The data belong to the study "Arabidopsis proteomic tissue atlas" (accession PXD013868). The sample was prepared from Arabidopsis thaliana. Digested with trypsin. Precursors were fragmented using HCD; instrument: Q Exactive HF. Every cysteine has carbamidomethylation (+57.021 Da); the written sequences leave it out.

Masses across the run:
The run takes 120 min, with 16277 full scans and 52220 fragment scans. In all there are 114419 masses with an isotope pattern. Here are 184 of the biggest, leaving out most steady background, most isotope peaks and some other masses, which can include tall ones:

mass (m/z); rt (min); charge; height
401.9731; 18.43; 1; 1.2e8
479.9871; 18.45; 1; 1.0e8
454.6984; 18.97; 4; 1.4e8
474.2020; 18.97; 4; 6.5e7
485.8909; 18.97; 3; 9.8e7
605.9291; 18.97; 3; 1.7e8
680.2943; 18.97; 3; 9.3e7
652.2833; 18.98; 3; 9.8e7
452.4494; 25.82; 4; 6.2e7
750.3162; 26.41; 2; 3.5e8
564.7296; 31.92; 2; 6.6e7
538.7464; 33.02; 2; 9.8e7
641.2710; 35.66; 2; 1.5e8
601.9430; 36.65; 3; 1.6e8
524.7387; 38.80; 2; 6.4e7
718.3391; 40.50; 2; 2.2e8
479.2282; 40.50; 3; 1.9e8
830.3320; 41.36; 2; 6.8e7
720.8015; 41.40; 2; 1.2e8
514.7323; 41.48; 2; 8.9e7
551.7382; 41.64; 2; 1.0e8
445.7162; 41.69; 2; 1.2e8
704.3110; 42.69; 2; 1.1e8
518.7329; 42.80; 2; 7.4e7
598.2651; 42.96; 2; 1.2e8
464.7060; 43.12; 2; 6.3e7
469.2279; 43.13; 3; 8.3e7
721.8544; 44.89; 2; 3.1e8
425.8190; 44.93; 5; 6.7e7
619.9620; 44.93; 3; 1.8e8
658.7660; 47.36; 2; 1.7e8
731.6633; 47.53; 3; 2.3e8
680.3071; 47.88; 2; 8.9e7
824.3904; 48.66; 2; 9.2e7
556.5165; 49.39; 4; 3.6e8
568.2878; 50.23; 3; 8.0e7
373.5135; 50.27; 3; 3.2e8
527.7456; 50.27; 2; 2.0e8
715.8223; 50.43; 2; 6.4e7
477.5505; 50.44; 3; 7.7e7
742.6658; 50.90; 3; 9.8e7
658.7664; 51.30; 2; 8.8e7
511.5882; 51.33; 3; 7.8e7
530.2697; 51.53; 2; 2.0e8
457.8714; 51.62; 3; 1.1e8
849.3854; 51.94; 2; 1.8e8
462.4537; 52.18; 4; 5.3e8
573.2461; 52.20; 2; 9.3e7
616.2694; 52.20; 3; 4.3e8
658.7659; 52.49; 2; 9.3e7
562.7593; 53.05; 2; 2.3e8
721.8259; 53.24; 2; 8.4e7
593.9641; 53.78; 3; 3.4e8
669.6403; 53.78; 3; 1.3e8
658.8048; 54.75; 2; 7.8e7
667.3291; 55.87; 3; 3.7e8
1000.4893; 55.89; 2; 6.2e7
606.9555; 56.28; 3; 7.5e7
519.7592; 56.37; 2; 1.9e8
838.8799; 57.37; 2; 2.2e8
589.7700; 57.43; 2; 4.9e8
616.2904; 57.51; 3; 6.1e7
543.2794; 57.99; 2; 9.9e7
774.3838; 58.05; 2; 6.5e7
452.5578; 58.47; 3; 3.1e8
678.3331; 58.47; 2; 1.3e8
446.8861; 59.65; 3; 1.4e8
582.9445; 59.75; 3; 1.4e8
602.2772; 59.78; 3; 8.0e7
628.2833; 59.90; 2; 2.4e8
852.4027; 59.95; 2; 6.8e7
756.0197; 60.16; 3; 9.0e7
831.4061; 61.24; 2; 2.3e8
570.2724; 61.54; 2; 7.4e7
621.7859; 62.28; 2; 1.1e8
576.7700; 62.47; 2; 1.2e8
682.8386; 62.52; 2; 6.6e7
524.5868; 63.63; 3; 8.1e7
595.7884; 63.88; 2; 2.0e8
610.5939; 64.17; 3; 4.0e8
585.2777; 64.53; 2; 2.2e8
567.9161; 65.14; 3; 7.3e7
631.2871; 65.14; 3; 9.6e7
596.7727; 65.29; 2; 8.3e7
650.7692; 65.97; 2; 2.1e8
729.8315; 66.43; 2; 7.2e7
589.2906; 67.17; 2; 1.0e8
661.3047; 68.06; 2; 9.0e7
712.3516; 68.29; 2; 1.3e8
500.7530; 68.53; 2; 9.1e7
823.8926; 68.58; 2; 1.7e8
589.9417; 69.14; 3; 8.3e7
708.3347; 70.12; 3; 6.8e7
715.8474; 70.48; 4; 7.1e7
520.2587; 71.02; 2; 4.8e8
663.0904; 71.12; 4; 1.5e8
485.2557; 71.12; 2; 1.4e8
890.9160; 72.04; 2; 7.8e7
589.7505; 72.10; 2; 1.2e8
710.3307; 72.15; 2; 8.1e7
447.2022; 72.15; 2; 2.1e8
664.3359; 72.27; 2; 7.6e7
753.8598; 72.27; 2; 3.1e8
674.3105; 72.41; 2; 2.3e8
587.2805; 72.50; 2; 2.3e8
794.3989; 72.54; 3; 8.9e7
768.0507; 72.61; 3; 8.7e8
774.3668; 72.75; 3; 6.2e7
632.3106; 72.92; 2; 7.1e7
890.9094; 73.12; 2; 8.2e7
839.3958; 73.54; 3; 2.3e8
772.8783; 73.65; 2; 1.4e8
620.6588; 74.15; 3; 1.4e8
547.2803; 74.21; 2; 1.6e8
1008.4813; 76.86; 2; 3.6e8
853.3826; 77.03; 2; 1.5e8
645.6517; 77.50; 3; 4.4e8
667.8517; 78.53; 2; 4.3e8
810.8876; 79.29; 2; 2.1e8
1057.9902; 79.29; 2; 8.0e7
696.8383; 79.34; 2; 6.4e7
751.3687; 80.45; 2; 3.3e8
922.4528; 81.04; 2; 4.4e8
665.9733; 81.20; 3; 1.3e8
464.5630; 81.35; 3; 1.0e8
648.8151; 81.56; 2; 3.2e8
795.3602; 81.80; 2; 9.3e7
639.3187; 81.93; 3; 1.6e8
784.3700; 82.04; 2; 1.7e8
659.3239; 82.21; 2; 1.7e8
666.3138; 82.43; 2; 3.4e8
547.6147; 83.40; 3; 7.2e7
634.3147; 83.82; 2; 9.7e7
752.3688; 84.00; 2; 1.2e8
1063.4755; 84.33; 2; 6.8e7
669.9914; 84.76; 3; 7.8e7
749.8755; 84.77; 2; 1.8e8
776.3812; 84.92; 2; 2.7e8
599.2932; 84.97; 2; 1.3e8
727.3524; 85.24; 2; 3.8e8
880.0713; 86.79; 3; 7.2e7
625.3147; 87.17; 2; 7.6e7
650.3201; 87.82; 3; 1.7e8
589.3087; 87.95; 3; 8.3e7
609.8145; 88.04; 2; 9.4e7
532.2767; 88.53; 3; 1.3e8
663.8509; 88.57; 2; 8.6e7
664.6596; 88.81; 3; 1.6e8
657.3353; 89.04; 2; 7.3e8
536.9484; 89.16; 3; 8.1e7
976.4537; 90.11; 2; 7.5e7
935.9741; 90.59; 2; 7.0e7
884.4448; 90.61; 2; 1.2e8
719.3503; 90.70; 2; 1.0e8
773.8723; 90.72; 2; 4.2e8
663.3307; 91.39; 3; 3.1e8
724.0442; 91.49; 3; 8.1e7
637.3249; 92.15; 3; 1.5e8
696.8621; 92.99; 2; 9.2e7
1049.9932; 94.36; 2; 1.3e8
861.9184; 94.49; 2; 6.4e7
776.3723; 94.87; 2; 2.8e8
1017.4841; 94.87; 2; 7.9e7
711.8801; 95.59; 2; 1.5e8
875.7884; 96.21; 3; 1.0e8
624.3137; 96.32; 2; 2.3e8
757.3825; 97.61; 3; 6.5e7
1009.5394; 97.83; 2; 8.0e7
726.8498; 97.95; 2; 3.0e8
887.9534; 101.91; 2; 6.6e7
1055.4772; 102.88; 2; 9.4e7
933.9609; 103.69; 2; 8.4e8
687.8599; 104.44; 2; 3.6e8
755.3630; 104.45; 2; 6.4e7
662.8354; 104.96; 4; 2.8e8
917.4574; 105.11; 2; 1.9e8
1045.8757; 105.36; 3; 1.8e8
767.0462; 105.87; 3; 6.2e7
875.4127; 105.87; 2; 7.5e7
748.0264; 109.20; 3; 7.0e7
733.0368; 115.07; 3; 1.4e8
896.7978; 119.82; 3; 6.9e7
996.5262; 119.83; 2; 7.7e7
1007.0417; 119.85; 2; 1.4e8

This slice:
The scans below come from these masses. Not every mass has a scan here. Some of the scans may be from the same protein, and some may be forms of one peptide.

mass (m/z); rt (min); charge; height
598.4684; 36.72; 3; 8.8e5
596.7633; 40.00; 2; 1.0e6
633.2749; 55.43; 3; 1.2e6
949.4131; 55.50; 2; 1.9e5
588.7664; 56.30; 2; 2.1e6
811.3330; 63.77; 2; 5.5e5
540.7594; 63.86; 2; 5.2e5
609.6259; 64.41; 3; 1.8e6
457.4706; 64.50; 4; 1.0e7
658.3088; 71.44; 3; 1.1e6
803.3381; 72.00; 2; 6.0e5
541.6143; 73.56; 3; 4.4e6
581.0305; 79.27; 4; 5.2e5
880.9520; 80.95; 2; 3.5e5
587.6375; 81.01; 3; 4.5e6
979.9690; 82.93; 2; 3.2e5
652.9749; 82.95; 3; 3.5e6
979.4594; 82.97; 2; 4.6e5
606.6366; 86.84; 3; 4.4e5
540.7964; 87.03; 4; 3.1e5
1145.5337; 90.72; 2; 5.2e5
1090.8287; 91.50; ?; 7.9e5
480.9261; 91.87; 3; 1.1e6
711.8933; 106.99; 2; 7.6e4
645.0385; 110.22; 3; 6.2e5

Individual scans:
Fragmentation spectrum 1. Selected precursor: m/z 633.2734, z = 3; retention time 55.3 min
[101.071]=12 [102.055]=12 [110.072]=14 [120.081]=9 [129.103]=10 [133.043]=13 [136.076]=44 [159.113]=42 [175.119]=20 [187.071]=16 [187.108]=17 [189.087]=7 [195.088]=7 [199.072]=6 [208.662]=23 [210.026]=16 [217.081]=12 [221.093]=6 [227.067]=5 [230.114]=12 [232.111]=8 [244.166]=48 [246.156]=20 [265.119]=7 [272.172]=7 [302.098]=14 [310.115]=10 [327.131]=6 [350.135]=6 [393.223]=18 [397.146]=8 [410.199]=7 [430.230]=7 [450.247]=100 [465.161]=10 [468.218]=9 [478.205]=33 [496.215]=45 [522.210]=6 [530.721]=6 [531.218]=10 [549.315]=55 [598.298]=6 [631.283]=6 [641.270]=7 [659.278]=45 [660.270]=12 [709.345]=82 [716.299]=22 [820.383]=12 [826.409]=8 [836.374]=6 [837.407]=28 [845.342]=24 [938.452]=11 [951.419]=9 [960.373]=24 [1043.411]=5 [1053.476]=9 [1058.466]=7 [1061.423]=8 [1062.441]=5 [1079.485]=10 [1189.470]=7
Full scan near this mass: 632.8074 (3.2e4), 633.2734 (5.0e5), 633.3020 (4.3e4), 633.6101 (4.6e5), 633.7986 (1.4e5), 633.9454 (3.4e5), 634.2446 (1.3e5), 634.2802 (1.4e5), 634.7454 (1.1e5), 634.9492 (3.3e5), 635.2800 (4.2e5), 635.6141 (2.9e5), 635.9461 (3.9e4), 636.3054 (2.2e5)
Assignment: HGDSVYGEDTQCVGFAR
Posterior probability: 0.99
Protein: Probable diphthine methyl ester synthase (At4g31790, O81769)
Identified fragments: 450.247 = y4 | 709.345 = y6 | 549.315 = y5 | 659.278 = b6 | 496.215 = b5 | 136.076 = imm Y | 159.113 = internal-SV-CO | 478.205 = b5-H2O | 837.407 = y7 | 960.373 = b9 | 845.342 = b8 | 716.299 = b7 | 246.156 = y2 | 175.119 = y1 | 393.223 = y3 | 187.108 = internal-SV | 187.071 = internal-GE | 302.098 = internal-GED | 110.072 = imm H | 133.043 = imm C(cam) | 101.071 = imm Q | 102.055 = imm E | 820.383 = y7-NH3 | 230.114 = internal-TQ | 217.081 = internal-DT | 938.452 = y8 | 465.161 = internal-YGED | 531.218 = b10²⁺ | 310.115 = b3 | 120.081 = imm F | 468.218 = a5 | 1053.476 = y9 | 397.146 = b4 | 1061.423 = b10 | 189.087 = internal-DT-CO | 641.270 = b6-H2O | 1189.470 = b11 | 195.088 = b2 | 631.283 = a6 | 522.210 = b10-H2O²⁺ | 199.072 = internal-DT-H2O | 350.135 = internal-YGE | 221.093 = internal-YG | 1043.411 = b10-H2O

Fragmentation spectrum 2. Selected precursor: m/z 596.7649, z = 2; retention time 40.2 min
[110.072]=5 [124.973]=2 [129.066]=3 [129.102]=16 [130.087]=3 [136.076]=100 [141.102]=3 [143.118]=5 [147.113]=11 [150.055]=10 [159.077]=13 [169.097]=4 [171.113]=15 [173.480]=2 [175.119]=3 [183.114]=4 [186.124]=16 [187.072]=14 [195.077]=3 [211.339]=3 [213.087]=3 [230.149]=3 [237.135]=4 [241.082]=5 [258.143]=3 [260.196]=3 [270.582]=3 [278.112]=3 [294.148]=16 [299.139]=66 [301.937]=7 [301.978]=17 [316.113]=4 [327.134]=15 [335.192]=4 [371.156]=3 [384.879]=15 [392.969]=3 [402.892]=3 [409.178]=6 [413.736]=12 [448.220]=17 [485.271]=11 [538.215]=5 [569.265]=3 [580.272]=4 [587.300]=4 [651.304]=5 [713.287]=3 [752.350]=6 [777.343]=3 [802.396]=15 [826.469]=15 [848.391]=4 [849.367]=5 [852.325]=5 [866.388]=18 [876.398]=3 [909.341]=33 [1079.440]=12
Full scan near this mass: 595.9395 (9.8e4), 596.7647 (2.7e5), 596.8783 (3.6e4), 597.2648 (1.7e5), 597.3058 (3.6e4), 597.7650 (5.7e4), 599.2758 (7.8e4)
Assignment: YYNTIEDM(ox)K
Posterior probability: 0.99
Protein: Kinesin-like protein KIN-14E (KIN14E, Q9FHN8)
Identified fragments: 136.076 = imm Y | 299.139 = a2 | 866.388 = y7 | 294.148 = y2 | 129.102 = y1-H2O | 802.396 = y7-CH4SO | 327.134 = b2 | 147.113 = y1 | 409.178 = y3 | 752.350 = y6 | 538.215 = y4 | 651.304 = y5 | 849.367 = y7-NH3 | 587.300 = y5-CH4SO | 848.391 = y7-H2O | 130.087 = y1-NH3 | 230.149 = y2-CH4SO | 278.112 = internal-YN

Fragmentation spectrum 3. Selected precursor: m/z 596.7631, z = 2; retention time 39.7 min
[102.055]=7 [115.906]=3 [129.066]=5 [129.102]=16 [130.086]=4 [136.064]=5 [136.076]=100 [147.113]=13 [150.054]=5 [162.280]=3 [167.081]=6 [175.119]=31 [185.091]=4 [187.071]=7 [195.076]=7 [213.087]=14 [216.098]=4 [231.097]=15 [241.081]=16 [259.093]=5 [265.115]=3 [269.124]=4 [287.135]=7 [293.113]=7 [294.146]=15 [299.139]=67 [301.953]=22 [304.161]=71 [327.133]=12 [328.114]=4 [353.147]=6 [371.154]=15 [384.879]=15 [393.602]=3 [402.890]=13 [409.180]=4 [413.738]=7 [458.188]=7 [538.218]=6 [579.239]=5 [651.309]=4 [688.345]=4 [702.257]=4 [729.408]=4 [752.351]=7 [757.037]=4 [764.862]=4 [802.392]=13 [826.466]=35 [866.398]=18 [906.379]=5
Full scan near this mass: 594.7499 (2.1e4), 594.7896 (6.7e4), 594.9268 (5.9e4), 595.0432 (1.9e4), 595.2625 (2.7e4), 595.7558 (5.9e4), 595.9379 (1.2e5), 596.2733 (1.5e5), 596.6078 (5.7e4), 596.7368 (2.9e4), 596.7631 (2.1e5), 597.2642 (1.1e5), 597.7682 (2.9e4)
Same precursor as scan 2. Recurring here: that scan's b2, y1, y2, y3, y4, y5, y6 and y7.
Assignment: YYNTIEDM(ox)K
Posterior probability: 0.99
Protein: Kinesin-like protein KIN-14E (KIN14E, Q9FHN8)
Identified fragments: 136.076 = imm Y | 299.139 = a2 | 866.398 = y7 | 129.102 = y1-H2O | 294.146 = y2 | 802.392 = y7-CH4SO | 147.113 = y1 | 327.133 = b2 | 102.055 = imm E | 752.351 = y6 | 538.218 = y4 | 409.180 = y3 | 130.086 = y1-NH3 | 651.309 = y5

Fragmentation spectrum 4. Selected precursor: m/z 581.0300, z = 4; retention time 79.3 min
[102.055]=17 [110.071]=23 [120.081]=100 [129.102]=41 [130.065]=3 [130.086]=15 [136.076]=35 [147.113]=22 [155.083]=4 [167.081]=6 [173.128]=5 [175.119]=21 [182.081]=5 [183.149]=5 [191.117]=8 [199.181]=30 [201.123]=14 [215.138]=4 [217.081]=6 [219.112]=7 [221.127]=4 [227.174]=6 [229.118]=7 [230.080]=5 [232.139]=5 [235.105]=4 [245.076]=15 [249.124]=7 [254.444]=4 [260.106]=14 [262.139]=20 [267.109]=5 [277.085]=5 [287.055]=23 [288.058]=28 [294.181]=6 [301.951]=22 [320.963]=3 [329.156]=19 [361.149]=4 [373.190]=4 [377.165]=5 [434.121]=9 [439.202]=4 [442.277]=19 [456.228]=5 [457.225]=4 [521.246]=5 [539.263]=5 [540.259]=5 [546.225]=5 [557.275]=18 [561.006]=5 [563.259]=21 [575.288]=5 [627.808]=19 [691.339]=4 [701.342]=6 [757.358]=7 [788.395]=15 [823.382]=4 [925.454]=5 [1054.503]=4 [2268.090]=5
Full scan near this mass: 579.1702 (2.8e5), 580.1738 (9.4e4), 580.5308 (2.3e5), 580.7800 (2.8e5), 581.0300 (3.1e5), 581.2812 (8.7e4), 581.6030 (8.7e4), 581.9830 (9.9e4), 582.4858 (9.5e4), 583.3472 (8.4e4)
Assignment: QMLTTVDEFTVEHPWKDDK via the M+2 peak
Posterior probability: 0.99
Protein: Kinesin-like protein KIN-14E (KIN14E, Q9FHN8)
Identified fragments: 120.081 = imm F | 129.102 = y1-H2O | 110.071 = imm H | 147.113 = y1 | 262.139 = y2 | 627.808 = y10²⁺ | 557.275 = b5-H2O | 102.055 = imm E | 130.086 = y1-NH3 | 788.395 = y6 | 260.106 = b2 | 757.358 = b13-H2O²⁺ | 701.342 = y11²⁺ | 456.228 = b4-H2O | 575.288 = b5 | 925.454 = y7 | 377.165 = y3 | 691.339 = y5 | 823.382 = y13²⁺ | 1054.503 = y8 | 373.190 = b3

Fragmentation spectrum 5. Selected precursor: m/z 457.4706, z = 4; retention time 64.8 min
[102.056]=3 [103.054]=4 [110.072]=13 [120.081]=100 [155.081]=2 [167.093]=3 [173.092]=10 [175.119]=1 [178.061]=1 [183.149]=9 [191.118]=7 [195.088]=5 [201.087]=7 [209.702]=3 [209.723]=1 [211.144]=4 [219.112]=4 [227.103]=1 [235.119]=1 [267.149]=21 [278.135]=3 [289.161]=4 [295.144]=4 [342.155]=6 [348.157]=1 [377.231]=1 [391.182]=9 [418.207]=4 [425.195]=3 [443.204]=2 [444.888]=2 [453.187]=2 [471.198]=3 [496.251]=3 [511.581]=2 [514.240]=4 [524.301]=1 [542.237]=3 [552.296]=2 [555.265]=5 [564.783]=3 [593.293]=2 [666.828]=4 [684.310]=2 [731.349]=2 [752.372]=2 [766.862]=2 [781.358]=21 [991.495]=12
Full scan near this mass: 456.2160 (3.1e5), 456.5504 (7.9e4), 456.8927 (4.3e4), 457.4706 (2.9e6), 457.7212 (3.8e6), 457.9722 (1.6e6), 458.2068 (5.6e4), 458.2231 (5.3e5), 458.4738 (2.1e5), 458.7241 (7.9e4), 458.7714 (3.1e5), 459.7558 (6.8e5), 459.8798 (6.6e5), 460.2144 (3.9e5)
Assignment: FFAEFGHPIPEHENR
Posterior probability: 0.99
Protein: ABC transporter G family member 6 (ABCG6, Q9FNB5)
Identified fragments: 120.081 = imm F | 267.149 = a2 | 781.358 = y6 | 110.072 = imm H | 991.495 = y8 | 173.092 = internal-AE-CO | 183.149 = internal-PI-CO | 391.182 = y6²⁺ | 191.118 = internal-FA-CO | 201.087 = internal-AE | 342.155 = internal-FGH | 555.265 = y4 | 195.088 = internal-GH | 289.161 = y2 | 219.112 = internal-FA | 295.144 = b2 | 418.207 = y3 | 666.828 = y11²⁺ | 211.144 = internal-PI | 496.251 = y8²⁺ | 278.135 = y4²⁺ | 471.198 = internal-EFGH | 102.056 = imm E | 564.783 = y9²⁺ | 167.093 = internal-GH-CO | 766.862 = y13²⁺ | 731.349 = y12²⁺ | 684.310 = y5 | 511.581 = y13³⁺ | 593.293 = y10²⁺ | 444.888 = y11³⁺ | 227.103 = internal-PE | 235.119 = internal-HP | 348.157 = internal-FAE | 175.119 = y1

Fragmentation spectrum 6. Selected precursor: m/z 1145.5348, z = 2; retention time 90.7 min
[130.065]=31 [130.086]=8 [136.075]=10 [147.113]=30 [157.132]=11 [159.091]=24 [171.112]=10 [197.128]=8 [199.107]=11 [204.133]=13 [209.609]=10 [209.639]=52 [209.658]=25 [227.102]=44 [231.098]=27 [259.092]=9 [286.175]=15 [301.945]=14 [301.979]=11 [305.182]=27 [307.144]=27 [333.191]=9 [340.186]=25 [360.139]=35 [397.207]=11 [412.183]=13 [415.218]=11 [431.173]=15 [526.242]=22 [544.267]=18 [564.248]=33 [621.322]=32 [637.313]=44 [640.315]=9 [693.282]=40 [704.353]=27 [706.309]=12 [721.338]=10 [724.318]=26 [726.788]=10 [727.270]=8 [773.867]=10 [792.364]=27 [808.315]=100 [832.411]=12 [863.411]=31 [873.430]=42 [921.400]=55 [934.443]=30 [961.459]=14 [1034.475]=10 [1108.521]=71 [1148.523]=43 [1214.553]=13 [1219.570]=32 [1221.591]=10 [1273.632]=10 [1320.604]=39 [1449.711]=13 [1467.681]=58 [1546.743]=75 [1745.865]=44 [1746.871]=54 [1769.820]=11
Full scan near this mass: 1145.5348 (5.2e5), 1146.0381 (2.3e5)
Assignment: VASTYSDVFTANILN(deam)EEQCK
Posterior probability: 0.99
Protein: Leucine aminopeptidase 1 (LAP1, P30184)
Identified fragments: 808.315 = y6 | 1467.681 = y12 | 921.400 = y7 | 1148.523 = y9 | 693.282 = y5 | 1320.604 = y11 | 564.248 = y4 | 1219.570 = y10 | 147.113 = y1 | 307.144 = y2 | 724.318 = b7 | 706.309 = b7-H2O | 136.075 = imm Y | 171.112 = b2 | 1034.475 = y8 | 130.086 = y1-NH3

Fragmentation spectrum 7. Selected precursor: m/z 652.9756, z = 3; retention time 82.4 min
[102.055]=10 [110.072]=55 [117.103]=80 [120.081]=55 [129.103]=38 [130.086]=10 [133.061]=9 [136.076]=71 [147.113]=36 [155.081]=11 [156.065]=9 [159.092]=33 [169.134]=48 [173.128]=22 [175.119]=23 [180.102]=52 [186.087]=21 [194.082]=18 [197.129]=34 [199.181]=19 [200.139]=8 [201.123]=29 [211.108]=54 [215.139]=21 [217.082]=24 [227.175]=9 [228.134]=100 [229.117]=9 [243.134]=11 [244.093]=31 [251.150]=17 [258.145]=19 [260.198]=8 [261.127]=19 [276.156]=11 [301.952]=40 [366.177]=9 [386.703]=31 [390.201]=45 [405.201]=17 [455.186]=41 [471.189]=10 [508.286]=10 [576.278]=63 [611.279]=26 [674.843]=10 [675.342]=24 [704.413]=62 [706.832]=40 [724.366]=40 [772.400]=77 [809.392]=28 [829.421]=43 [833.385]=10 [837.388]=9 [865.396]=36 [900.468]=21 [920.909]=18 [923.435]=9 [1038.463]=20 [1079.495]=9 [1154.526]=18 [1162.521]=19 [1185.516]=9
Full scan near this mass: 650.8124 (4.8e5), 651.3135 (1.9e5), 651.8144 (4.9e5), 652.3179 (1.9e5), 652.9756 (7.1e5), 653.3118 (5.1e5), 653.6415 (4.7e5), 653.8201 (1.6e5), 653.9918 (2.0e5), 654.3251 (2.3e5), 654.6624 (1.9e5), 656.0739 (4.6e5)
Assignment: VQWMHIDM(ox)AGPVWNEK
Posterior probability: 0.99
Protein: Leucine aminopeptidase 1 (LAP1, P30184)
Identified fragments: 228.134 = b2 | 772.400 = y6 | 576.278 = y4 | 110.072 = imm H | 211.108 = b2-NH3 | 169.134 = internal-PV-CO | 390.201 = y3 | 829.421 = y7 | 455.186 = internal-WMH | 706.832 = y12²⁺ | 129.103 = y1-H2O | 147.113 = y1 | 865.396 = y14²⁺ | 197.129 = internal-PV | 159.092 = imm W | 386.703 = y6²⁺ | 244.093 = internal-NE | 201.123 = internal-ID-CO | 675.342 = y5 | 1162.521 = y10 | 258.145 = y2-H2O | 920.909 = y15-NH3²⁺ | 251.150 = internal-HI | 276.156 = y2 | 155.081 = internal-GP | 130.086 = y1-NH3 | 102.055 = imm E | 229.117 = internal-ID | 1185.516 = b10 | 366.177 = internal-HID | 200.139 = a2

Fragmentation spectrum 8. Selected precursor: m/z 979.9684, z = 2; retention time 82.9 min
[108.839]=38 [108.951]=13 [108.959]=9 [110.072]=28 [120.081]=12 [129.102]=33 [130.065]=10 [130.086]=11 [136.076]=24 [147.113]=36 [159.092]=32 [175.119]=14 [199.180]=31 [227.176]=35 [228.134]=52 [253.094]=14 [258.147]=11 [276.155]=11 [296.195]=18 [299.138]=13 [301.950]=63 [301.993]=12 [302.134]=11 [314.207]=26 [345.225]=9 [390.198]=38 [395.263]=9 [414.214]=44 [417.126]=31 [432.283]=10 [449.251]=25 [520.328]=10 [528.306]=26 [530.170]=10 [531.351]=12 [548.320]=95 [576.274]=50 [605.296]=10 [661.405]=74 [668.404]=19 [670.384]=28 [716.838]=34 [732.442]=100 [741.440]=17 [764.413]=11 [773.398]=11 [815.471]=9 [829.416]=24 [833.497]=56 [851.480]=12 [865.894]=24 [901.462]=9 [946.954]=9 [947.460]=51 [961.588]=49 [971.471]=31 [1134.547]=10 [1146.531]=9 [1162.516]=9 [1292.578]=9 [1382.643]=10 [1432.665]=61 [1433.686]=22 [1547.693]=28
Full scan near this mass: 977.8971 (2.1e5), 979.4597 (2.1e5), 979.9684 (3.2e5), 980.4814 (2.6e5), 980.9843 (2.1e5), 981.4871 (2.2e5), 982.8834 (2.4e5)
Assignment: VQWMHIDM(ox)AGPVWNEK via the M+2 peak
Posterior probability: 0.85
Competing matches: VQWM(ox)HIDMAGPVWNEK via the M+2 peak (prob. 0.15)
These differ only in where the modification sits.
Protein: Leucine aminopeptidase 1 (LAP1, P30184)
Identified fragments for the leading candidate: 228.134 = b2 | 947.460 = precursor-CH4SO²⁺+i | 576.274 = y4 | 414.214 = b3 | 390.198 = y3 | 147.113 = y1 | 129.102 = y1-H2O | 159.092 = imm W | 110.072 = imm H | 829.416 = y7 | 130.086 = y1-NH3 | 276.155 = y2 | 258.147 = y2-H2O | 946.954 = precursor-CH4SO²⁺ | 1162.516 = y10

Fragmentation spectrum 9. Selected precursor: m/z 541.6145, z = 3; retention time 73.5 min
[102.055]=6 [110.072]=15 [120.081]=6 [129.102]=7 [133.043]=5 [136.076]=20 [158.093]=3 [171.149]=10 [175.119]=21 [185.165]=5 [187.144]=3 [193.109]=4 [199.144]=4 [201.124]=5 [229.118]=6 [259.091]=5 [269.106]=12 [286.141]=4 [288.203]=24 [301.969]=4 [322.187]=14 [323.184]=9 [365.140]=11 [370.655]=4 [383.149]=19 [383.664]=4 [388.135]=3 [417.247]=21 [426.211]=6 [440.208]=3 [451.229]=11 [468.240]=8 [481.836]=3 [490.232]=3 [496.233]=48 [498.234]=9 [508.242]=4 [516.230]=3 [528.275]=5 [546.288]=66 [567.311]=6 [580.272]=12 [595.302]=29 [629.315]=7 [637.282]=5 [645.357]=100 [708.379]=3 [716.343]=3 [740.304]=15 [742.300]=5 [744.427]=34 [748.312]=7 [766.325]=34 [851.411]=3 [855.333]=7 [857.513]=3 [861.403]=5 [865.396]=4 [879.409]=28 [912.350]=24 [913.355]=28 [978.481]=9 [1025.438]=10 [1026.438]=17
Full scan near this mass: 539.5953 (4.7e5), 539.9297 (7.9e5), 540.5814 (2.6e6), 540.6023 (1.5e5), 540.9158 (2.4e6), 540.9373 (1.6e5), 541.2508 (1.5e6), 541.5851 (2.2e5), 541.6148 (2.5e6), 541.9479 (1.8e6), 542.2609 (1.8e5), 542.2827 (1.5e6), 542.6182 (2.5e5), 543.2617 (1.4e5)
Assignment: YSKEEEIVVEELR
Posterior probability: 0.99
Protein: Dol-P-Man:Man(7)GlcNAc(2)-PP-Dol alpha-1,6-mannosyltransferase (ALG12, A8MR93)
Identified fragments: 645.357 = y5 | 546.288 = y4 | 766.325 = b6 | 744.427 = y6 | 879.409 = b7 | 288.203 = y2 | 417.247 = y3 | 175.119 = y1 | 136.076 = imm Y | 171.149 = internal-VV-CO | 978.481 = b8 | 323.184 = y5²⁺ | 748.312 = b6-H2O | 102.055 = imm E | 229.118 = internal-VE | 861.403 = b7-H2O | 201.124 = internal-VE-CO | 528.275 = y4-H2O | 637.282 = b5 | 259.091 = internal-EE | 508.242 = b4 | 383.664 = b6²⁺ | 199.144 = internal-VV | 516.230 = internal-KEEE | 716.343 = b12-NH3²⁺ | 490.232 = b4-H2O | 158.093 = y1-NH3 | 857.513 = y7 | 388.135 = internal-EEE | 440.208 = b7²⁺ | 851.411 = a7
Probable second peptide in the scan: HMNLVLGDCEEFR [z=3] - 269.106 = b2 | 322.187 = y2 | 383.149 = b3 | 451.229 = y3 | 496.233 = b4 | 580.272 = y4 | 595.302 = b5 | 740.304 = y5 | 855.333 = y6 | 912.350 = y7 | 1025.438 = y8

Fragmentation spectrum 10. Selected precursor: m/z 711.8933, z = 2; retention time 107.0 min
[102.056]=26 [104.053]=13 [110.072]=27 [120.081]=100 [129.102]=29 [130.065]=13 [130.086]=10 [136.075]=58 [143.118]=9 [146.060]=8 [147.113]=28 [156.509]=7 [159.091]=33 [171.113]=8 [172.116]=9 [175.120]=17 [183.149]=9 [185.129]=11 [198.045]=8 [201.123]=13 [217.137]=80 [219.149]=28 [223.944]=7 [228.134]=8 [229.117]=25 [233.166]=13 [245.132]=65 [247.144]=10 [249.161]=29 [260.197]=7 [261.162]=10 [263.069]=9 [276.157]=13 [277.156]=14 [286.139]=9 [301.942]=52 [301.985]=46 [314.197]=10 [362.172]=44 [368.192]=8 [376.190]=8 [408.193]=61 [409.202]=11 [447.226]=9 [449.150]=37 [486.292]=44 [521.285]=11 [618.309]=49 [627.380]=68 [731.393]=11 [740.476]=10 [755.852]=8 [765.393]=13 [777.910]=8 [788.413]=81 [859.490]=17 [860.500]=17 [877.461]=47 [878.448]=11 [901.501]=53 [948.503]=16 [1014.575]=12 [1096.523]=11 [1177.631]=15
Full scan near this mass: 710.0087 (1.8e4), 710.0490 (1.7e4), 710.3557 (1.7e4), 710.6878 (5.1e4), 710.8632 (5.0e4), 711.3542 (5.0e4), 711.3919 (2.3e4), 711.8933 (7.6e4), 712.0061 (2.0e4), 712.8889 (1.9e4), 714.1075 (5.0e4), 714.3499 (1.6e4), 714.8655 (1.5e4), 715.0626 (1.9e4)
Assignment: MLYIIGLGLGDEK via the M+1 peak
Posterior probability: 0.99
Protein: Probable diphthine methyl ester synthase (At4g31790, O81769)
Identified fragments: 788.413 = y8 | 217.137 = a2 | 245.132 = b2 | 408.193 = b3 | 136.075 = imm Y | 901.501 = y9 | 618.309 = y6 | 129.102 = y1-H2O | 147.113 = y1 | 102.056 = imm E | 1177.631 = y11 | 276.157 = y2 | 104.053 = imm M | 1014.575 = y10 | 731.393 = y7 | 521.285 = b4 | 130.086 = y1-NH3 | 286.139 = internal-LGD | 228.134 = internal-GLG

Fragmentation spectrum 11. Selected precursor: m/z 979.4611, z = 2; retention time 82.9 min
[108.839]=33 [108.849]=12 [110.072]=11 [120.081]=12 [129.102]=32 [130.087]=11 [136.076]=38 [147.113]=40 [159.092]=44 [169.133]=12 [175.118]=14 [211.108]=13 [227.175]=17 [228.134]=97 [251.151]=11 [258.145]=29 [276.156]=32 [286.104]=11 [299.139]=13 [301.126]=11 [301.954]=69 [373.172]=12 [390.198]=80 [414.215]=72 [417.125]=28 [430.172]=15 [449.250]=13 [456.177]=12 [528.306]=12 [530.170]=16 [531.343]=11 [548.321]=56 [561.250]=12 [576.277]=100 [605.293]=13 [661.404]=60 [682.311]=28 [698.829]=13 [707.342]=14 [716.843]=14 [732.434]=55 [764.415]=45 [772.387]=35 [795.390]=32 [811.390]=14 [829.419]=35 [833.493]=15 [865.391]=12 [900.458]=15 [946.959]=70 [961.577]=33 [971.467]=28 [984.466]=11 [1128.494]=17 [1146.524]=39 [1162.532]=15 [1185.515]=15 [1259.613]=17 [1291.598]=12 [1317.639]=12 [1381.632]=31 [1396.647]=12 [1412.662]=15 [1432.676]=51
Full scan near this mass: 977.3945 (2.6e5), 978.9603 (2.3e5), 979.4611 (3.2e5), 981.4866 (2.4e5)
Assignment: VQWM(ox)HIDMAGPVWNEK via the M+1 peak
Posterior probability: 0.90
Protein: Leucine aminopeptidase 1 (LAP1, P30184)
Identified fragments: 576.277 = y4 | 228.134 = b2 | 390.198 = y3 | 414.215 = b3 | 946.959 = precursor-CH4SO²⁺ | 159.092 = imm W | 147.113 = y1 | 1146.524 = y10 | 829.419 = y7 | 772.387 = y6 | 129.102 = y1-H2O | 276.156 = y2 | 1381.632 = b12 | 258.145 = y2-H2O | 682.311 = b12-H2O²⁺ | 1128.494 = b9 | 1259.613 = y11 | 900.458 = y8 | 430.172 = internal-WNE | 1185.515 = b10 | 811.390 = b6 | 698.829 = y12²⁺ | 211.108 = b2-NH3 | 1396.647 = y12 | 865.391 = y14²⁺ | 373.172 = y3-NH3 | 561.250 = b4 | 1317.639 = b12-CH4SO | 110.072 = imm H | 251.151 = internal-HI | 130.087 = y1-NH3

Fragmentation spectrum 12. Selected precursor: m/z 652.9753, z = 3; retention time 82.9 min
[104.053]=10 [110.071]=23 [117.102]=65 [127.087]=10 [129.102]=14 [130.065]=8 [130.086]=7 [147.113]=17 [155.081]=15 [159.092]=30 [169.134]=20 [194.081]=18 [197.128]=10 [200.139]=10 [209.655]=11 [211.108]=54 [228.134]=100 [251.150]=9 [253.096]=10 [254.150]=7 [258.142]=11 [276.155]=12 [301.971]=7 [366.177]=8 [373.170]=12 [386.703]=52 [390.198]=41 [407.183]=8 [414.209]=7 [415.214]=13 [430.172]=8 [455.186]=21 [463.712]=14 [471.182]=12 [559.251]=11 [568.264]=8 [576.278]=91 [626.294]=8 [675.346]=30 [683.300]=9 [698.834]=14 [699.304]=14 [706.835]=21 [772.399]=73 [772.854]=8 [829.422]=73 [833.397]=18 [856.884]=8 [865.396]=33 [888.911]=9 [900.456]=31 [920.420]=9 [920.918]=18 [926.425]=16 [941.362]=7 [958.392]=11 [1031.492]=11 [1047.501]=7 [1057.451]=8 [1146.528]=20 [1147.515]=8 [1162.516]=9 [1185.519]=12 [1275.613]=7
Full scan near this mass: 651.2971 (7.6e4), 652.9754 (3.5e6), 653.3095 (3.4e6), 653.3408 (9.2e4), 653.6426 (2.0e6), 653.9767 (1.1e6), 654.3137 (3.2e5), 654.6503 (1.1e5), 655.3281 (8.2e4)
The same precursor as scan 7. A modification may sit on another residue here, which would move the fragments between the two sites. Shared peaks include scan 7's y2, y3, y4, y5, y6, y6²⁺, y7 and y14²⁺.
Assignment: VQWM(ox)HIDMAGPVWNEK
Posterior probability: 0.98
Protein: Leucine aminopeptidase 1 (LAP1, P30184)
Identified fragments: 228.134 = b2 | 576.278 = y4 | 829.422 = y7 | 772.399 = y6 | 211.108 = b2-NH3 | 386.703 = y6²⁺ | 390.198 = y3 | 865.396 = y14²⁺ | 900.456 = y8 | 159.092 = imm W | 675.346 = y5 | 110.071 = imm H | 1146.528 = y10 | 169.134 = internal-PV-CO | 833.397 = y14-CH4SO²⁺ | 920.918 = y15-NH3²⁺ | 147.113 = y1 | 926.425 = b7 | 155.081 = internal-GP | 698.834 = y12²⁺ | 129.102 = y1-H2O | 463.712 = b7²⁺ | 415.214 = y7²⁺ | 471.182 = internal-WM(ox)H | 276.155 = y2 | 1185.519 = b10 | 373.170 = y3-NH3 | 559.251 = y4-NH3 | 258.142 = y2-H2O | 1031.492 = y9 | 197.128 = internal-PV | 104.053 = imm M | 127.087 = internal-GP-CO | 200.139 = a2 | 920.420 = y15-H2O²⁺ | 251.150 = internal-HI | 626.294 = internal-PVWNE | 366.177 = internal-HID | 1057.451 = b8 | 430.172 = internal-WNE | 856.884 = y14-NH3²⁺ | 130.086 = y1-NH3 | 254.150 = internal-GPV

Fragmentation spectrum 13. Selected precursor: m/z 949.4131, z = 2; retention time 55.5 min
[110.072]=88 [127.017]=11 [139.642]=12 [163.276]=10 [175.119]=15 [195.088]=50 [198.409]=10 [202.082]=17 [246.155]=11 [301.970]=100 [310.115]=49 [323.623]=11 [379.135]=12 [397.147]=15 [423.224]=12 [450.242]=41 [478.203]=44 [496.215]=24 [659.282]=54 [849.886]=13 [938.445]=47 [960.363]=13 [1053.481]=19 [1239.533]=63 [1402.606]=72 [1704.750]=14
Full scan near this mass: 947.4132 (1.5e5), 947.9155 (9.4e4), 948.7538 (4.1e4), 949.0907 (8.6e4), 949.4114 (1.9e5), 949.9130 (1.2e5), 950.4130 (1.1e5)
Same neutral mass as scan 1, at another charge and at about the same time. The peaks in common include that scan's b5, b6, b9, y1, y2, y4, y8 and y9.
Assignment: HGDSVYGEDTQCVGFAR
Posterior probability: 0.99
Protein: Probable diphthine methyl ester synthase (At4g31790, O81769)
Identified fragments: 110.072 = imm H | 1402.606 = y12 | 1239.533 = y11 | 659.282 = b6 | 195.088 = b2 | 310.115 = b3 | 938.445 = y8 | 478.203 = b5-H2O | 450.242 = y4 | 496.215 = b5 | 1053.481 = y9 | 397.147 = b4 | 175.119 = y1 | 960.363 = b9 | 379.135 = b4-H2O | 246.155 = y2

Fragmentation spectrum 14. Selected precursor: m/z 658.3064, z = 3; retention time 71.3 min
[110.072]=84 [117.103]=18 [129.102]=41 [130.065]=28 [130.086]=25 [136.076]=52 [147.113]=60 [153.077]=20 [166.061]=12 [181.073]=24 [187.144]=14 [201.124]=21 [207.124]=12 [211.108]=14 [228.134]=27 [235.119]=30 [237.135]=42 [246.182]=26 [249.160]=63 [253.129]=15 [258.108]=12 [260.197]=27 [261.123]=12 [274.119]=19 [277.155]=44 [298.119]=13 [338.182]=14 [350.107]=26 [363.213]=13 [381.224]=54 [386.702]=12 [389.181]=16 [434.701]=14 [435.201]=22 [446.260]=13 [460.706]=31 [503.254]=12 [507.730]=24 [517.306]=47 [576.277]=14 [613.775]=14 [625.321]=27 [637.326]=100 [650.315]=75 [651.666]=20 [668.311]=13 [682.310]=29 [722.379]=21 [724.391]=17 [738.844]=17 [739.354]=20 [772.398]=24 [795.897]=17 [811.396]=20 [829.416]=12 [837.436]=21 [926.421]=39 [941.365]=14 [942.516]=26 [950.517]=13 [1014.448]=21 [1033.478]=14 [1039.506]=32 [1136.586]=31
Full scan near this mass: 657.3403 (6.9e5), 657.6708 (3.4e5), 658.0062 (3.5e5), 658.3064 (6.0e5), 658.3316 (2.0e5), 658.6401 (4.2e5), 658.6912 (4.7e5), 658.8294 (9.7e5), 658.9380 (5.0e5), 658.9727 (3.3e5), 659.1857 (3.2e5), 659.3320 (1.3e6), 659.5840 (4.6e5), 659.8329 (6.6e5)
Against scan 7, the neutral mass is about 15.99 Da heavier. Recurring here: that scan's b2, y1, y4, y6, y6²⁺ and y7.
Assignment: VQWM(ox)HIDM(ox)AGPVWNEK
Posterior probability: 0.99
Protein: Leucine aminopeptidase 1 (LAP1, P30184)
Identified fragments: 110.072 = imm H | 147.113 = y1 | 129.102 = y1-H2O | 926.421 = b7 | 228.134 = b2 | 130.086 = y1-NH3 | 772.398 = y6 | 811.396 = b6 | 576.277 = y4 | 211.108 = b2-NH3 | 829.416 = y7 | 386.702 = y6²⁺

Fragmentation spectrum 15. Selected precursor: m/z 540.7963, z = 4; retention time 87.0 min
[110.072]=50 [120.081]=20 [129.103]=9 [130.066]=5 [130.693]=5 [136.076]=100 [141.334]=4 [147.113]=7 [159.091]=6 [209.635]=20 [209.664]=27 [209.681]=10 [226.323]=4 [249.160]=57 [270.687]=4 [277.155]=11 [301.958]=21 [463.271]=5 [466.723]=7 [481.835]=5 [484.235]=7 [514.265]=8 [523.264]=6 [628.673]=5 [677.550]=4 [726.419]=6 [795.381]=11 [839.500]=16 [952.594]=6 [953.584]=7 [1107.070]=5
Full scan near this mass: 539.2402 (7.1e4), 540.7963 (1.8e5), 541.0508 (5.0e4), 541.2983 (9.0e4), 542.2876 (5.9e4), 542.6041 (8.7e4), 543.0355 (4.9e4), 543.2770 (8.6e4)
Assignment: YLLGDHAGMIHLLVITHEK
Posterior probability: 0.90
Protein: DNA damage-binding protein 1a (DDB1A, Q9M0V3)
Identified fragments: 136.076 = imm Y | 249.160 = a2 | 110.072 = imm H | 839.500 = y7 | 277.155 = b2 | 129.103 = y1-H2O | 514.265 = y4 | 147.113 = y1 | 726.419 = y6 | 952.594 = y8 | 130.066 = y2-NH3²⁺ | 628.673 = y17³⁺

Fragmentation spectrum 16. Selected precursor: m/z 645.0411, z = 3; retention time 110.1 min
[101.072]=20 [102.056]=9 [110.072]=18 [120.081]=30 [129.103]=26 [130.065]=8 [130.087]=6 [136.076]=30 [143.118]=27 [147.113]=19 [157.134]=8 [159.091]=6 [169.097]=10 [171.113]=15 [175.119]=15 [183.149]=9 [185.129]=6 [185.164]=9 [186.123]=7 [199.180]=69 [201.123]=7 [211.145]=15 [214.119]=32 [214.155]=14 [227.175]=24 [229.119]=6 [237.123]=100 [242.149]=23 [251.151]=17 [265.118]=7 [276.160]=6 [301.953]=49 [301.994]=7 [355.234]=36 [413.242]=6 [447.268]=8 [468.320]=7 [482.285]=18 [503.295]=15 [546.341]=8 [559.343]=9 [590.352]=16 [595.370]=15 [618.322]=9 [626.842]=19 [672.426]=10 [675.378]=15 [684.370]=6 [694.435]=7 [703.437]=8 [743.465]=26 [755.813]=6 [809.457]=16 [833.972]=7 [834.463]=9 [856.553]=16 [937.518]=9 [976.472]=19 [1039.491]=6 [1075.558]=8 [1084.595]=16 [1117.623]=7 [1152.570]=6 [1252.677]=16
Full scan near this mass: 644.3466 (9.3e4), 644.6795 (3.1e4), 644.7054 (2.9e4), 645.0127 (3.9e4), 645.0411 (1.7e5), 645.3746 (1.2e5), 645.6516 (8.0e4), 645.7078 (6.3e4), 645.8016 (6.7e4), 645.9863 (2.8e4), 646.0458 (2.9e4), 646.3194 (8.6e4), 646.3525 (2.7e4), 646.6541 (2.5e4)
Assignment: LLQLVNPAFQDVLGHIR
Posterior probability: 0.99
Protein: Protein ROOT HAIR DEFECTIVE 3 homolog 1 (At1g72960, Q9SSN0)
Identified fragments: 199.180 = a2 | 355.234 = b3 | 120.081 = imm F | 227.175 = b2 | 101.072 = imm Q | 626.842 = y11²⁺ | 110.072 = imm H | 482.285 = y4 | 1252.677 = y11 | 809.457 = y7 | 1084.595 = y9 | 595.370 = y5 | 175.119 = y1 | 618.322 = y11-NH3²⁺ | 937.518 = y8 | 694.435 = y6 | 468.320 = b4

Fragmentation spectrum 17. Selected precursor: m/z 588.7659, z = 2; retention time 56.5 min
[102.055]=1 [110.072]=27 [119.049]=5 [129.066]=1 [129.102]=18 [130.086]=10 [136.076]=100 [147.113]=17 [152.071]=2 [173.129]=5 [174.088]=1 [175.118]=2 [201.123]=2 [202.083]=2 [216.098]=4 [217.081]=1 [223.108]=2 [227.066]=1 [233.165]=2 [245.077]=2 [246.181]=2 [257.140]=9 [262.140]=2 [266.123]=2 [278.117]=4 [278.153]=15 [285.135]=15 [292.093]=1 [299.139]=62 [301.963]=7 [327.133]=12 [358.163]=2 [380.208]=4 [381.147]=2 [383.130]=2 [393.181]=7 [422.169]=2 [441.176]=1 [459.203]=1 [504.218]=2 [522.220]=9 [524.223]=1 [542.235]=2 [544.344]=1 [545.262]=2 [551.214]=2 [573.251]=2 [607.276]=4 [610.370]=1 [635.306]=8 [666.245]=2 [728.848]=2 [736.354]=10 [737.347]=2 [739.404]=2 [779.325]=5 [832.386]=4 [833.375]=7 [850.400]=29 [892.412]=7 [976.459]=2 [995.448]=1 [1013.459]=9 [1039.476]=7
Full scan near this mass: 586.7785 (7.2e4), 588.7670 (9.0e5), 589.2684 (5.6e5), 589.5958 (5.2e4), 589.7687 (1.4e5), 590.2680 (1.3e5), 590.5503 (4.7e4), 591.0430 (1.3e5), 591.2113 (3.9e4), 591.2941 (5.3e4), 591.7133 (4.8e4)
Relative to scan 3, this peptide measures about 15.99 Da lighter. The peaks in common include scan 3's b2 and y1. Shifted by that mass: that scan's y2 to 278.153, y3 to 393.181, y4 to 522.220, y5 to 635.306, y6 to 736.354.
Assignment: YYNTIEDMK
Posterior probability: 0.99
Protein: Kinesin-like protein KIN-14E (KIN14E, Q9FHN8)
Identified fragments: 136.076 = imm Y | 299.139 = a2 | 850.400 = y7 | 129.102 = y1-H2O | 147.113 = y1 | 278.153 = y2 | 327.133 = b2 | 130.086 = y1-NH3 | 736.354 = y6 | 1013.459 = y8 | 522.220 = y4 | 635.306 = y5 | 393.181 = y3 | 833.375 = y7-NH3 | 216.098 = internal-NT | 832.386 = y7-H2O | 358.163 = internal-IED | 245.077 = internal-ED | 227.066 = internal-ED-H2O | 995.448 = y8-H2O | 102.055 = imm E | 441.176 = b3 | 217.081 = internal-ED-CO
Probable second peptide in the scan: HFILDECDK [z=2] - 262.140 = y2 | 285.135 = b2 | 422.169 = y3 | 551.214 = y4 | 779.325 = y6 | 892.412 = y7 | 1039.476 = y8

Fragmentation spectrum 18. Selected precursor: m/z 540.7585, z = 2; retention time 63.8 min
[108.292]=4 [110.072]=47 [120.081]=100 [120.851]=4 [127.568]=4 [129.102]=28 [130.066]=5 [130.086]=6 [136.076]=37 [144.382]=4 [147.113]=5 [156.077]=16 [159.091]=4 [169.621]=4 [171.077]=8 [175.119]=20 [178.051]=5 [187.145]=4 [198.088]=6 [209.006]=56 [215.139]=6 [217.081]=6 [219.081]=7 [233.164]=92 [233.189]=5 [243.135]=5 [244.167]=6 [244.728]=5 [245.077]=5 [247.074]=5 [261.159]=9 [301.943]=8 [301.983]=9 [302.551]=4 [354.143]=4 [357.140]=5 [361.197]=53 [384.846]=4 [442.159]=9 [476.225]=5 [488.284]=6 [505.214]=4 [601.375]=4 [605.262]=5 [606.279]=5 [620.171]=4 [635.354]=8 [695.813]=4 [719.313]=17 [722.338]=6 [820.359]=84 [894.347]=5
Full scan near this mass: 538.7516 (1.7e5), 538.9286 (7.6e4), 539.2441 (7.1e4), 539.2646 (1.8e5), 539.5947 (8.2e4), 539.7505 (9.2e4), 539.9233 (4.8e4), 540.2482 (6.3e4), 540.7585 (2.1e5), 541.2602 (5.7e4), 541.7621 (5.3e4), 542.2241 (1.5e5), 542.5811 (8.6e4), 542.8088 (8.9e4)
Assignment: FITNEDWR
Posterior probability: 0.99
Protein: Protein ROOT HAIR DEFECTIVE 3 homolog 1 (At1g72960, Q9SSN0)
Identified fragments: 120.081 = imm F | 233.164 = a2 | 820.359 = y6 | 361.197 = y2 | 175.119 = y1 | 719.313 = y5 | 261.159 = b2 | 215.139 = internal-IT | 217.081 = internal-ED-CO | 245.077 = internal-ED | 605.262 = y4 | 476.225 = y3 | 187.145 = internal-IT-CO | 159.091 = imm W

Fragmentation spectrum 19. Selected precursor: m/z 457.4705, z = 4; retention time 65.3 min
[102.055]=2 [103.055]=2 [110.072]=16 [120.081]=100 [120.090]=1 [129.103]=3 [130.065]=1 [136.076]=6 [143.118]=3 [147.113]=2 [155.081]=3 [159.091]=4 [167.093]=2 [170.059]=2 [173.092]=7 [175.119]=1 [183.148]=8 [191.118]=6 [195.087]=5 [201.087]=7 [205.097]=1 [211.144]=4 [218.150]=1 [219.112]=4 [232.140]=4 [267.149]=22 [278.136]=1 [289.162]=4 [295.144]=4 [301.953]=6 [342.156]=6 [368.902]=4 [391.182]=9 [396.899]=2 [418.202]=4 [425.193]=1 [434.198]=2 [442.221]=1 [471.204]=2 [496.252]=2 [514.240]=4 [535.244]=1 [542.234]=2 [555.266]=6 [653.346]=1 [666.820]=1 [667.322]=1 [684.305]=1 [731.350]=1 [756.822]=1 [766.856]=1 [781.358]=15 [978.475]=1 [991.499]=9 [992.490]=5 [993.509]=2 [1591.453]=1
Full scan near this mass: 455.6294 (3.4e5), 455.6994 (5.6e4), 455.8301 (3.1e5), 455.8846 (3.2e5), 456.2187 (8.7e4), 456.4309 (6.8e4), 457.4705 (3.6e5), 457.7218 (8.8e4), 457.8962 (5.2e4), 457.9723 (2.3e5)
Same precursor as scan 5. The peaks in common include scan 5's y5, y6, y6²⁺, y8, y8²⁺, y11²⁺, y12²⁺ and y13²⁺.
Assignment: FFAEFGHPIPEHENR
Posterior probability: 0.99
Protein: ABC transporter G family member 6 (ABCG6, Q9FNB5)
Identified fragments: 120.081 = imm F | 267.149 = a2 | 110.072 = imm H | 781.358 = y6 | 991.499 = y8 | 391.182 = y6²⁺ | 183.148 = internal-PI-CO | 173.092 = internal-AE-CO | 201.087 = internal-AE | 342.156 = internal-FGH | 555.266 = y4 | 191.118 = internal-FA-CO | 195.087 = internal-GH | 219.112 = internal-FA | 418.202 = y3 | 289.162 = y2 | 211.144 = internal-PI | 295.144 = b2 | 167.093 = internal-GH-CO | 102.055 = imm E | 496.252 = y8²⁺ | 766.856 = y13²⁺ | 175.119 = y1 | 667.322 = y11²⁺+i | 731.350 = y12²⁺ | 278.136 = y4²⁺ | 666.820 = y11²⁺ | 205.097 = internal-FG | 684.305 = y5

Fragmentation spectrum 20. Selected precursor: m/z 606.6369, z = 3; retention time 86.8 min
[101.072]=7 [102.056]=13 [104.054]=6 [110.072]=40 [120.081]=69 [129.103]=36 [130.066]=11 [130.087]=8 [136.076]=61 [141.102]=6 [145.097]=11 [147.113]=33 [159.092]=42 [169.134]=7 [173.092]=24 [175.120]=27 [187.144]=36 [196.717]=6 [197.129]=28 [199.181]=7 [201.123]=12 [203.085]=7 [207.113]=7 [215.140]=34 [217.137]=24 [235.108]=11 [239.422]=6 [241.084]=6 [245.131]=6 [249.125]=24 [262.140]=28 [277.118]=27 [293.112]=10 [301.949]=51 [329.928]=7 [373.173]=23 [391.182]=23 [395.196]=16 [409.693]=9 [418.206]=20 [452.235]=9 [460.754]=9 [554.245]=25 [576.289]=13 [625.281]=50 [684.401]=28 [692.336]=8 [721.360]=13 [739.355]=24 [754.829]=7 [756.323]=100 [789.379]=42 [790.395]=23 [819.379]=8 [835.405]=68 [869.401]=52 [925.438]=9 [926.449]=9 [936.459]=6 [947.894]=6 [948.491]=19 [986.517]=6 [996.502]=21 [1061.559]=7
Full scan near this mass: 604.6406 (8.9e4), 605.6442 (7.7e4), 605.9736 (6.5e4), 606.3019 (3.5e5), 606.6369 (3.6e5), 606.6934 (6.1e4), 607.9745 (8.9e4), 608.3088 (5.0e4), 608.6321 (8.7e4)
Assignment: unknown

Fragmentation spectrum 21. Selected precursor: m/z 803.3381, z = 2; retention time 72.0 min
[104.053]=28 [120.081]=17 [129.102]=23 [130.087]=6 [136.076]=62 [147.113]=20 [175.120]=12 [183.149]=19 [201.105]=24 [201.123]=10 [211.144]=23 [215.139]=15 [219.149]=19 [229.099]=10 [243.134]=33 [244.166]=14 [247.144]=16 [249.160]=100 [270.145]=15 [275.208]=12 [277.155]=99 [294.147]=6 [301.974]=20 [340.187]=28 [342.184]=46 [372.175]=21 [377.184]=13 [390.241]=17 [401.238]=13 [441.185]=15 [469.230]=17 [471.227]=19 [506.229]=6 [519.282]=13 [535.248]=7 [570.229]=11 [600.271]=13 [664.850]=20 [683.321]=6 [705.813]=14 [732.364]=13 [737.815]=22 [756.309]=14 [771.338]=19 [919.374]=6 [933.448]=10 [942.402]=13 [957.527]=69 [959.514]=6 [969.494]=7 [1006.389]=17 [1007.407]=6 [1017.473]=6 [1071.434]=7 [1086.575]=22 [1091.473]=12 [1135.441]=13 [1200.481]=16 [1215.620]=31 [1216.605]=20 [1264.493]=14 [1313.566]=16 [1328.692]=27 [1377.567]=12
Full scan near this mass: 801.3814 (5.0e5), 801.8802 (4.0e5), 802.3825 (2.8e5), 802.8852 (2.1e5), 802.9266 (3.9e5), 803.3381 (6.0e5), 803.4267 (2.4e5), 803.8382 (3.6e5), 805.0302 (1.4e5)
Assignment: MPLEESYWEM(ox)M(ox)K
Posterior probability: 0.99
Protein: Leucine aminopeptidase 1 (LAP1, P30184)
Identified fragments: 136.076 = imm Y | 342.184 = b3 | 104.053 = imm M | 340.187 = internal-PLE | 201.105 = a2 | 129.102 = y1-H2O | 737.815 = y11²⁺ | 372.175 = internal-LEE | 147.113 = y1 | 771.338 = precursor-CH4SO²⁺ | 471.227 = b4 | 1006.389 = y7 | 469.230 = internal-PLEE | 1200.481 = y9-CH4SO | 1313.566 = y10-CH4SO | 441.185 = y3 | 705.813 = y11-CH4SO²⁺ | 756.309 = y5 | 1264.493 = y9 | 600.271 = b5 | 377.184 = y3-CH4SO | 1135.441 = y8 | 942.402 = y7-CH4SO | 1377.567 = y10 | 570.229 = y4 | 229.099 = b2 | 919.374 = y6 | 294.147 = y2 | 130.087 = y1-NH3 | 506.229 = y4-CH4SO

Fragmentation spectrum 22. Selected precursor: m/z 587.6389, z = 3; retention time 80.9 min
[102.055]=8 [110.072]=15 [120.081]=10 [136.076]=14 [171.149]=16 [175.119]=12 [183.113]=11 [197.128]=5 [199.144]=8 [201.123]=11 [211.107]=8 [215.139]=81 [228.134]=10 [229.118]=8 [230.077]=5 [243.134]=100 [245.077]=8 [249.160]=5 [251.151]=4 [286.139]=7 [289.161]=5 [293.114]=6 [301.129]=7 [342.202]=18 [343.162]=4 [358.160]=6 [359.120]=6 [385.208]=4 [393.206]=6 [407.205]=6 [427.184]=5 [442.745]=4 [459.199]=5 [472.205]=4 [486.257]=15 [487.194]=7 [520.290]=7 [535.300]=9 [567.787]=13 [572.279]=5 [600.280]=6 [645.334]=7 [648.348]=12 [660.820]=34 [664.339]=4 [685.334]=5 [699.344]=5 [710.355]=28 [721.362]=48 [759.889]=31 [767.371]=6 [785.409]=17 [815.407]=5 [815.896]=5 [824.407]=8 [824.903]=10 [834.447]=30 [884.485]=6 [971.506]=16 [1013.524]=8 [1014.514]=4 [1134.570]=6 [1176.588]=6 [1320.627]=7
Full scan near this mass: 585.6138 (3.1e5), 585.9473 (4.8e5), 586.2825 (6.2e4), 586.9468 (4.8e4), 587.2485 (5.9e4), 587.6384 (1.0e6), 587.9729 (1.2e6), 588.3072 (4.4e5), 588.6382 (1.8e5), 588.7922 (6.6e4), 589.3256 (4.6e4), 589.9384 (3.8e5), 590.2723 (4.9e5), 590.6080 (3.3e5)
Assignment: LEVVGEYHLGEFVNR
Posterior probability: 0.99
Protein: DNA damage-binding protein 1a (DDB1A, Q9M0V3)
Identified fragments: 243.134 = b2 | 215.139 = a2 | 721.362 = y6 | 660.820 = y11²⁺ | 759.889 = y13²⁺ | 834.447 = y7 | 710.355 = y12²⁺ | 342.202 = b3 | 971.506 = y8 | 171.149 = internal-VV-CO | 486.257 = y8²⁺ | 110.072 = imm H | 136.076 = imm Y | 567.787 = y9²⁺ | 175.119 = y1 | 201.123 = internal-EV-CO | 824.903 = y14²⁺+i | 120.081 = imm F | 535.300 = y4 | 211.107 = internal-EV-H2O | 229.118 = internal-EV | 102.055 = imm E | 199.144 = internal-VV | 824.407 = y14²⁺ | 301.129 = internal-YH | 487.194 = internal-GEYH | 1320.627 = y11 | 286.139 = internal-VGE | 1134.570 = y9 | 293.114 = internal-EY | 815.896 = y14-NH3²⁺ | 289.161 = y2 | 815.407 = y14-H2O²⁺ | 385.208 = internal-EVVG | 664.339 = y5 | 251.151 = internal-HL
Probable second peptide in the scan: LNDELYEVHQIMTR [z=3] - 228.134 = b2 | 343.162 = b3 | 407.205 = y3 | 472.205 = b4 | 520.290 = y4 | 648.348 = y5 | 785.409 = y6 | 1013.524 = y8 | 1176.588 = y9

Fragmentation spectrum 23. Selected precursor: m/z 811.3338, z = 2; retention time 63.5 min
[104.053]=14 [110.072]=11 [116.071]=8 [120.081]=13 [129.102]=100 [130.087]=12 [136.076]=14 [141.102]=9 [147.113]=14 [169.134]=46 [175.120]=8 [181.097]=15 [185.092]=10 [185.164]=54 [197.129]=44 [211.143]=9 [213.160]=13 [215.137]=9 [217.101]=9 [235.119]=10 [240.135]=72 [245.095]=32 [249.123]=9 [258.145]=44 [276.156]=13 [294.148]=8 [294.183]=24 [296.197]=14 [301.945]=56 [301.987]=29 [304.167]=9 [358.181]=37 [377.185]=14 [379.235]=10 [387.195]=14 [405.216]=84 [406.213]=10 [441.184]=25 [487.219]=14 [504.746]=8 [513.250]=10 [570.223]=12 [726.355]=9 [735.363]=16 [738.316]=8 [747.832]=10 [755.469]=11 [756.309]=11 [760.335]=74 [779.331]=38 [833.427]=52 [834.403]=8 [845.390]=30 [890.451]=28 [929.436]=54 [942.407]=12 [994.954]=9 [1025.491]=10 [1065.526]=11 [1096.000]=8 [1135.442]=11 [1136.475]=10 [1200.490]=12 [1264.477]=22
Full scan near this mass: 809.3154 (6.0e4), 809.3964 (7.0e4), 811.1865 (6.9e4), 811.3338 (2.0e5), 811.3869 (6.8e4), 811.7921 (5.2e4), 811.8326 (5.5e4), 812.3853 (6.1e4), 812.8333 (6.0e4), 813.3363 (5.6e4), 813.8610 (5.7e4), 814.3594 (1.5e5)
Assignment: M(ox)PLEESYWEMM(diox)K
Posterior probability: 0.45
Competing matches: M(ox)PLEESYWEM(diox)MK (prob. 0.45)
These differ only in where the modification sits.
Protein: Leucine aminopeptidase 1 (LAP1, P30184)
Identified fragments for the leading candidate: 129.102 = y1-H2O | 779.331 = precursor-CH4SO²⁺ | 358.181 = b3 | 245.095 = b2 | 441.184 = y3 | 294.183 = b3-CH4SO | 1264.477 = y9 | 181.097 = b2-CH4SO | 147.113 = y1 | 487.219 = b4 | 104.053 = imm M | 136.076 = imm Y | 570.223 = y4 | 130.087 = y1-NH3 | 756.309 = y5 | 1135.442 = y8 | 217.101 = a2

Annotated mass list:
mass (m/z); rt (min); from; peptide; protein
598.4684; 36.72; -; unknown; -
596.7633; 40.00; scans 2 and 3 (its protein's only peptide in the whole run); YYNTIEDM(ox)K; KIN14E (rests on one peptide)
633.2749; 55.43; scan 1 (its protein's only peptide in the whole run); HGDSVYGEDTQCVGFAR; At4g31790 (rests on one peptide)
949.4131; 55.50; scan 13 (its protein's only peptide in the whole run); HGDSVYGEDTQCVGFAR; At4g31790 (rests on one peptide)
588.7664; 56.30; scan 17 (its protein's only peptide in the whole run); YYNTIEDMK; KIN14E (rests on one peptide)
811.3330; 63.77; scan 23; M(ox)PLEESYWEMM(diox)K (site uncertain); LAP1
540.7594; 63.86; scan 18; FITNEDWR; At1g72960
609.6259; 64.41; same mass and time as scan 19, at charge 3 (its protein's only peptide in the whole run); FFAEFGHPIPEHENR; ABCG6 (rests on one peptide)
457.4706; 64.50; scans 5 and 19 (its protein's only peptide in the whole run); FFAEFGHPIPEHENR; ABCG6 (rests on one peptide)
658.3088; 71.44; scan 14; VQWM(ox)HIDM(ox)AGPVWNEK; LAP1
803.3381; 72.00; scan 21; MPLEESYWEM(ox)M(ox)K; LAP1
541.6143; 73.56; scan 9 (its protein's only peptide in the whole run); YSKEEEIVVEELR; ALG12 (rests on one peptide)
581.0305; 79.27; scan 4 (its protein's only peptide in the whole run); QMLTTVDEFTVEHPWKDDK via the M+2 peak; KIN14E (rests on one peptide)
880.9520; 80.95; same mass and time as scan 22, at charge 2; LEVVGEYHLGEFVNR; DDB1A
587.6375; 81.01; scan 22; LEVVGEYHLGEFVNR; DDB1A
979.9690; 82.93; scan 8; VQWMHIDM(ox)AGPVWNEK via the M+2 peak (site uncertain); LAP1
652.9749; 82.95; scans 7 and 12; VQWMHIDM(ox)AGPVWNEK; LAP1
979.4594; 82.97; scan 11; VQWM(ox)HIDMAGPVWNEK via the M+1 peak; LAP1
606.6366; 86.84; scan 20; unknown; -
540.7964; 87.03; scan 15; YLLGDHAGMIHLLVITHEK; DDB1A
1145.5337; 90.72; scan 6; VASTYSDVFTANILN(deam)EEQCK; LAP1
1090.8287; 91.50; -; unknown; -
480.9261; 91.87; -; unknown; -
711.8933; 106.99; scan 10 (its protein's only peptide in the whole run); MLYIIGLGLGDEK via the M+1 peak; At4g31790 (rests on one peptide)
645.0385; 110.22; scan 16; LLQLVNPAFQDVLGHIR; At1g72960

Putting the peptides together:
- Scans 1, 10 and 13: 2 peptides of Probable diphthine methyl ester synthase (At4g31790, O81769). These scans cover residues 1-13 and 210-226 of its 277 residues.
- Scans 2, 3, 4 and 17: 2 peptides of Kinesin-like protein KIN-14E (KIN14E, Q9FHN8). These scans cover residues 878-886 and 909-927 of its 1260 residues.
- Scans 6, 7, 8, 11, 12, 14, 21 and 23: 3 peptides of Leucine aminopeptidase 1 (LAP1, P30184). These scans cover residues 228-247, 441-452 and 483-498 of its 520 residues.
- Scans 15 and 22: 2 peptides of DNA damage-binding protein 1a (DDB1A, Q9M0V3). These scans cover residues 268-286 and 951-965 of its 1088 residues.
- Scans 16 and 18: 2 peptides of Protein ROOT HAIR DEFECTIVE 3 homolog 1 (At1g72960, Q9SSN0). These scans cover residues 305-312 and 364-380 of its 795 residues.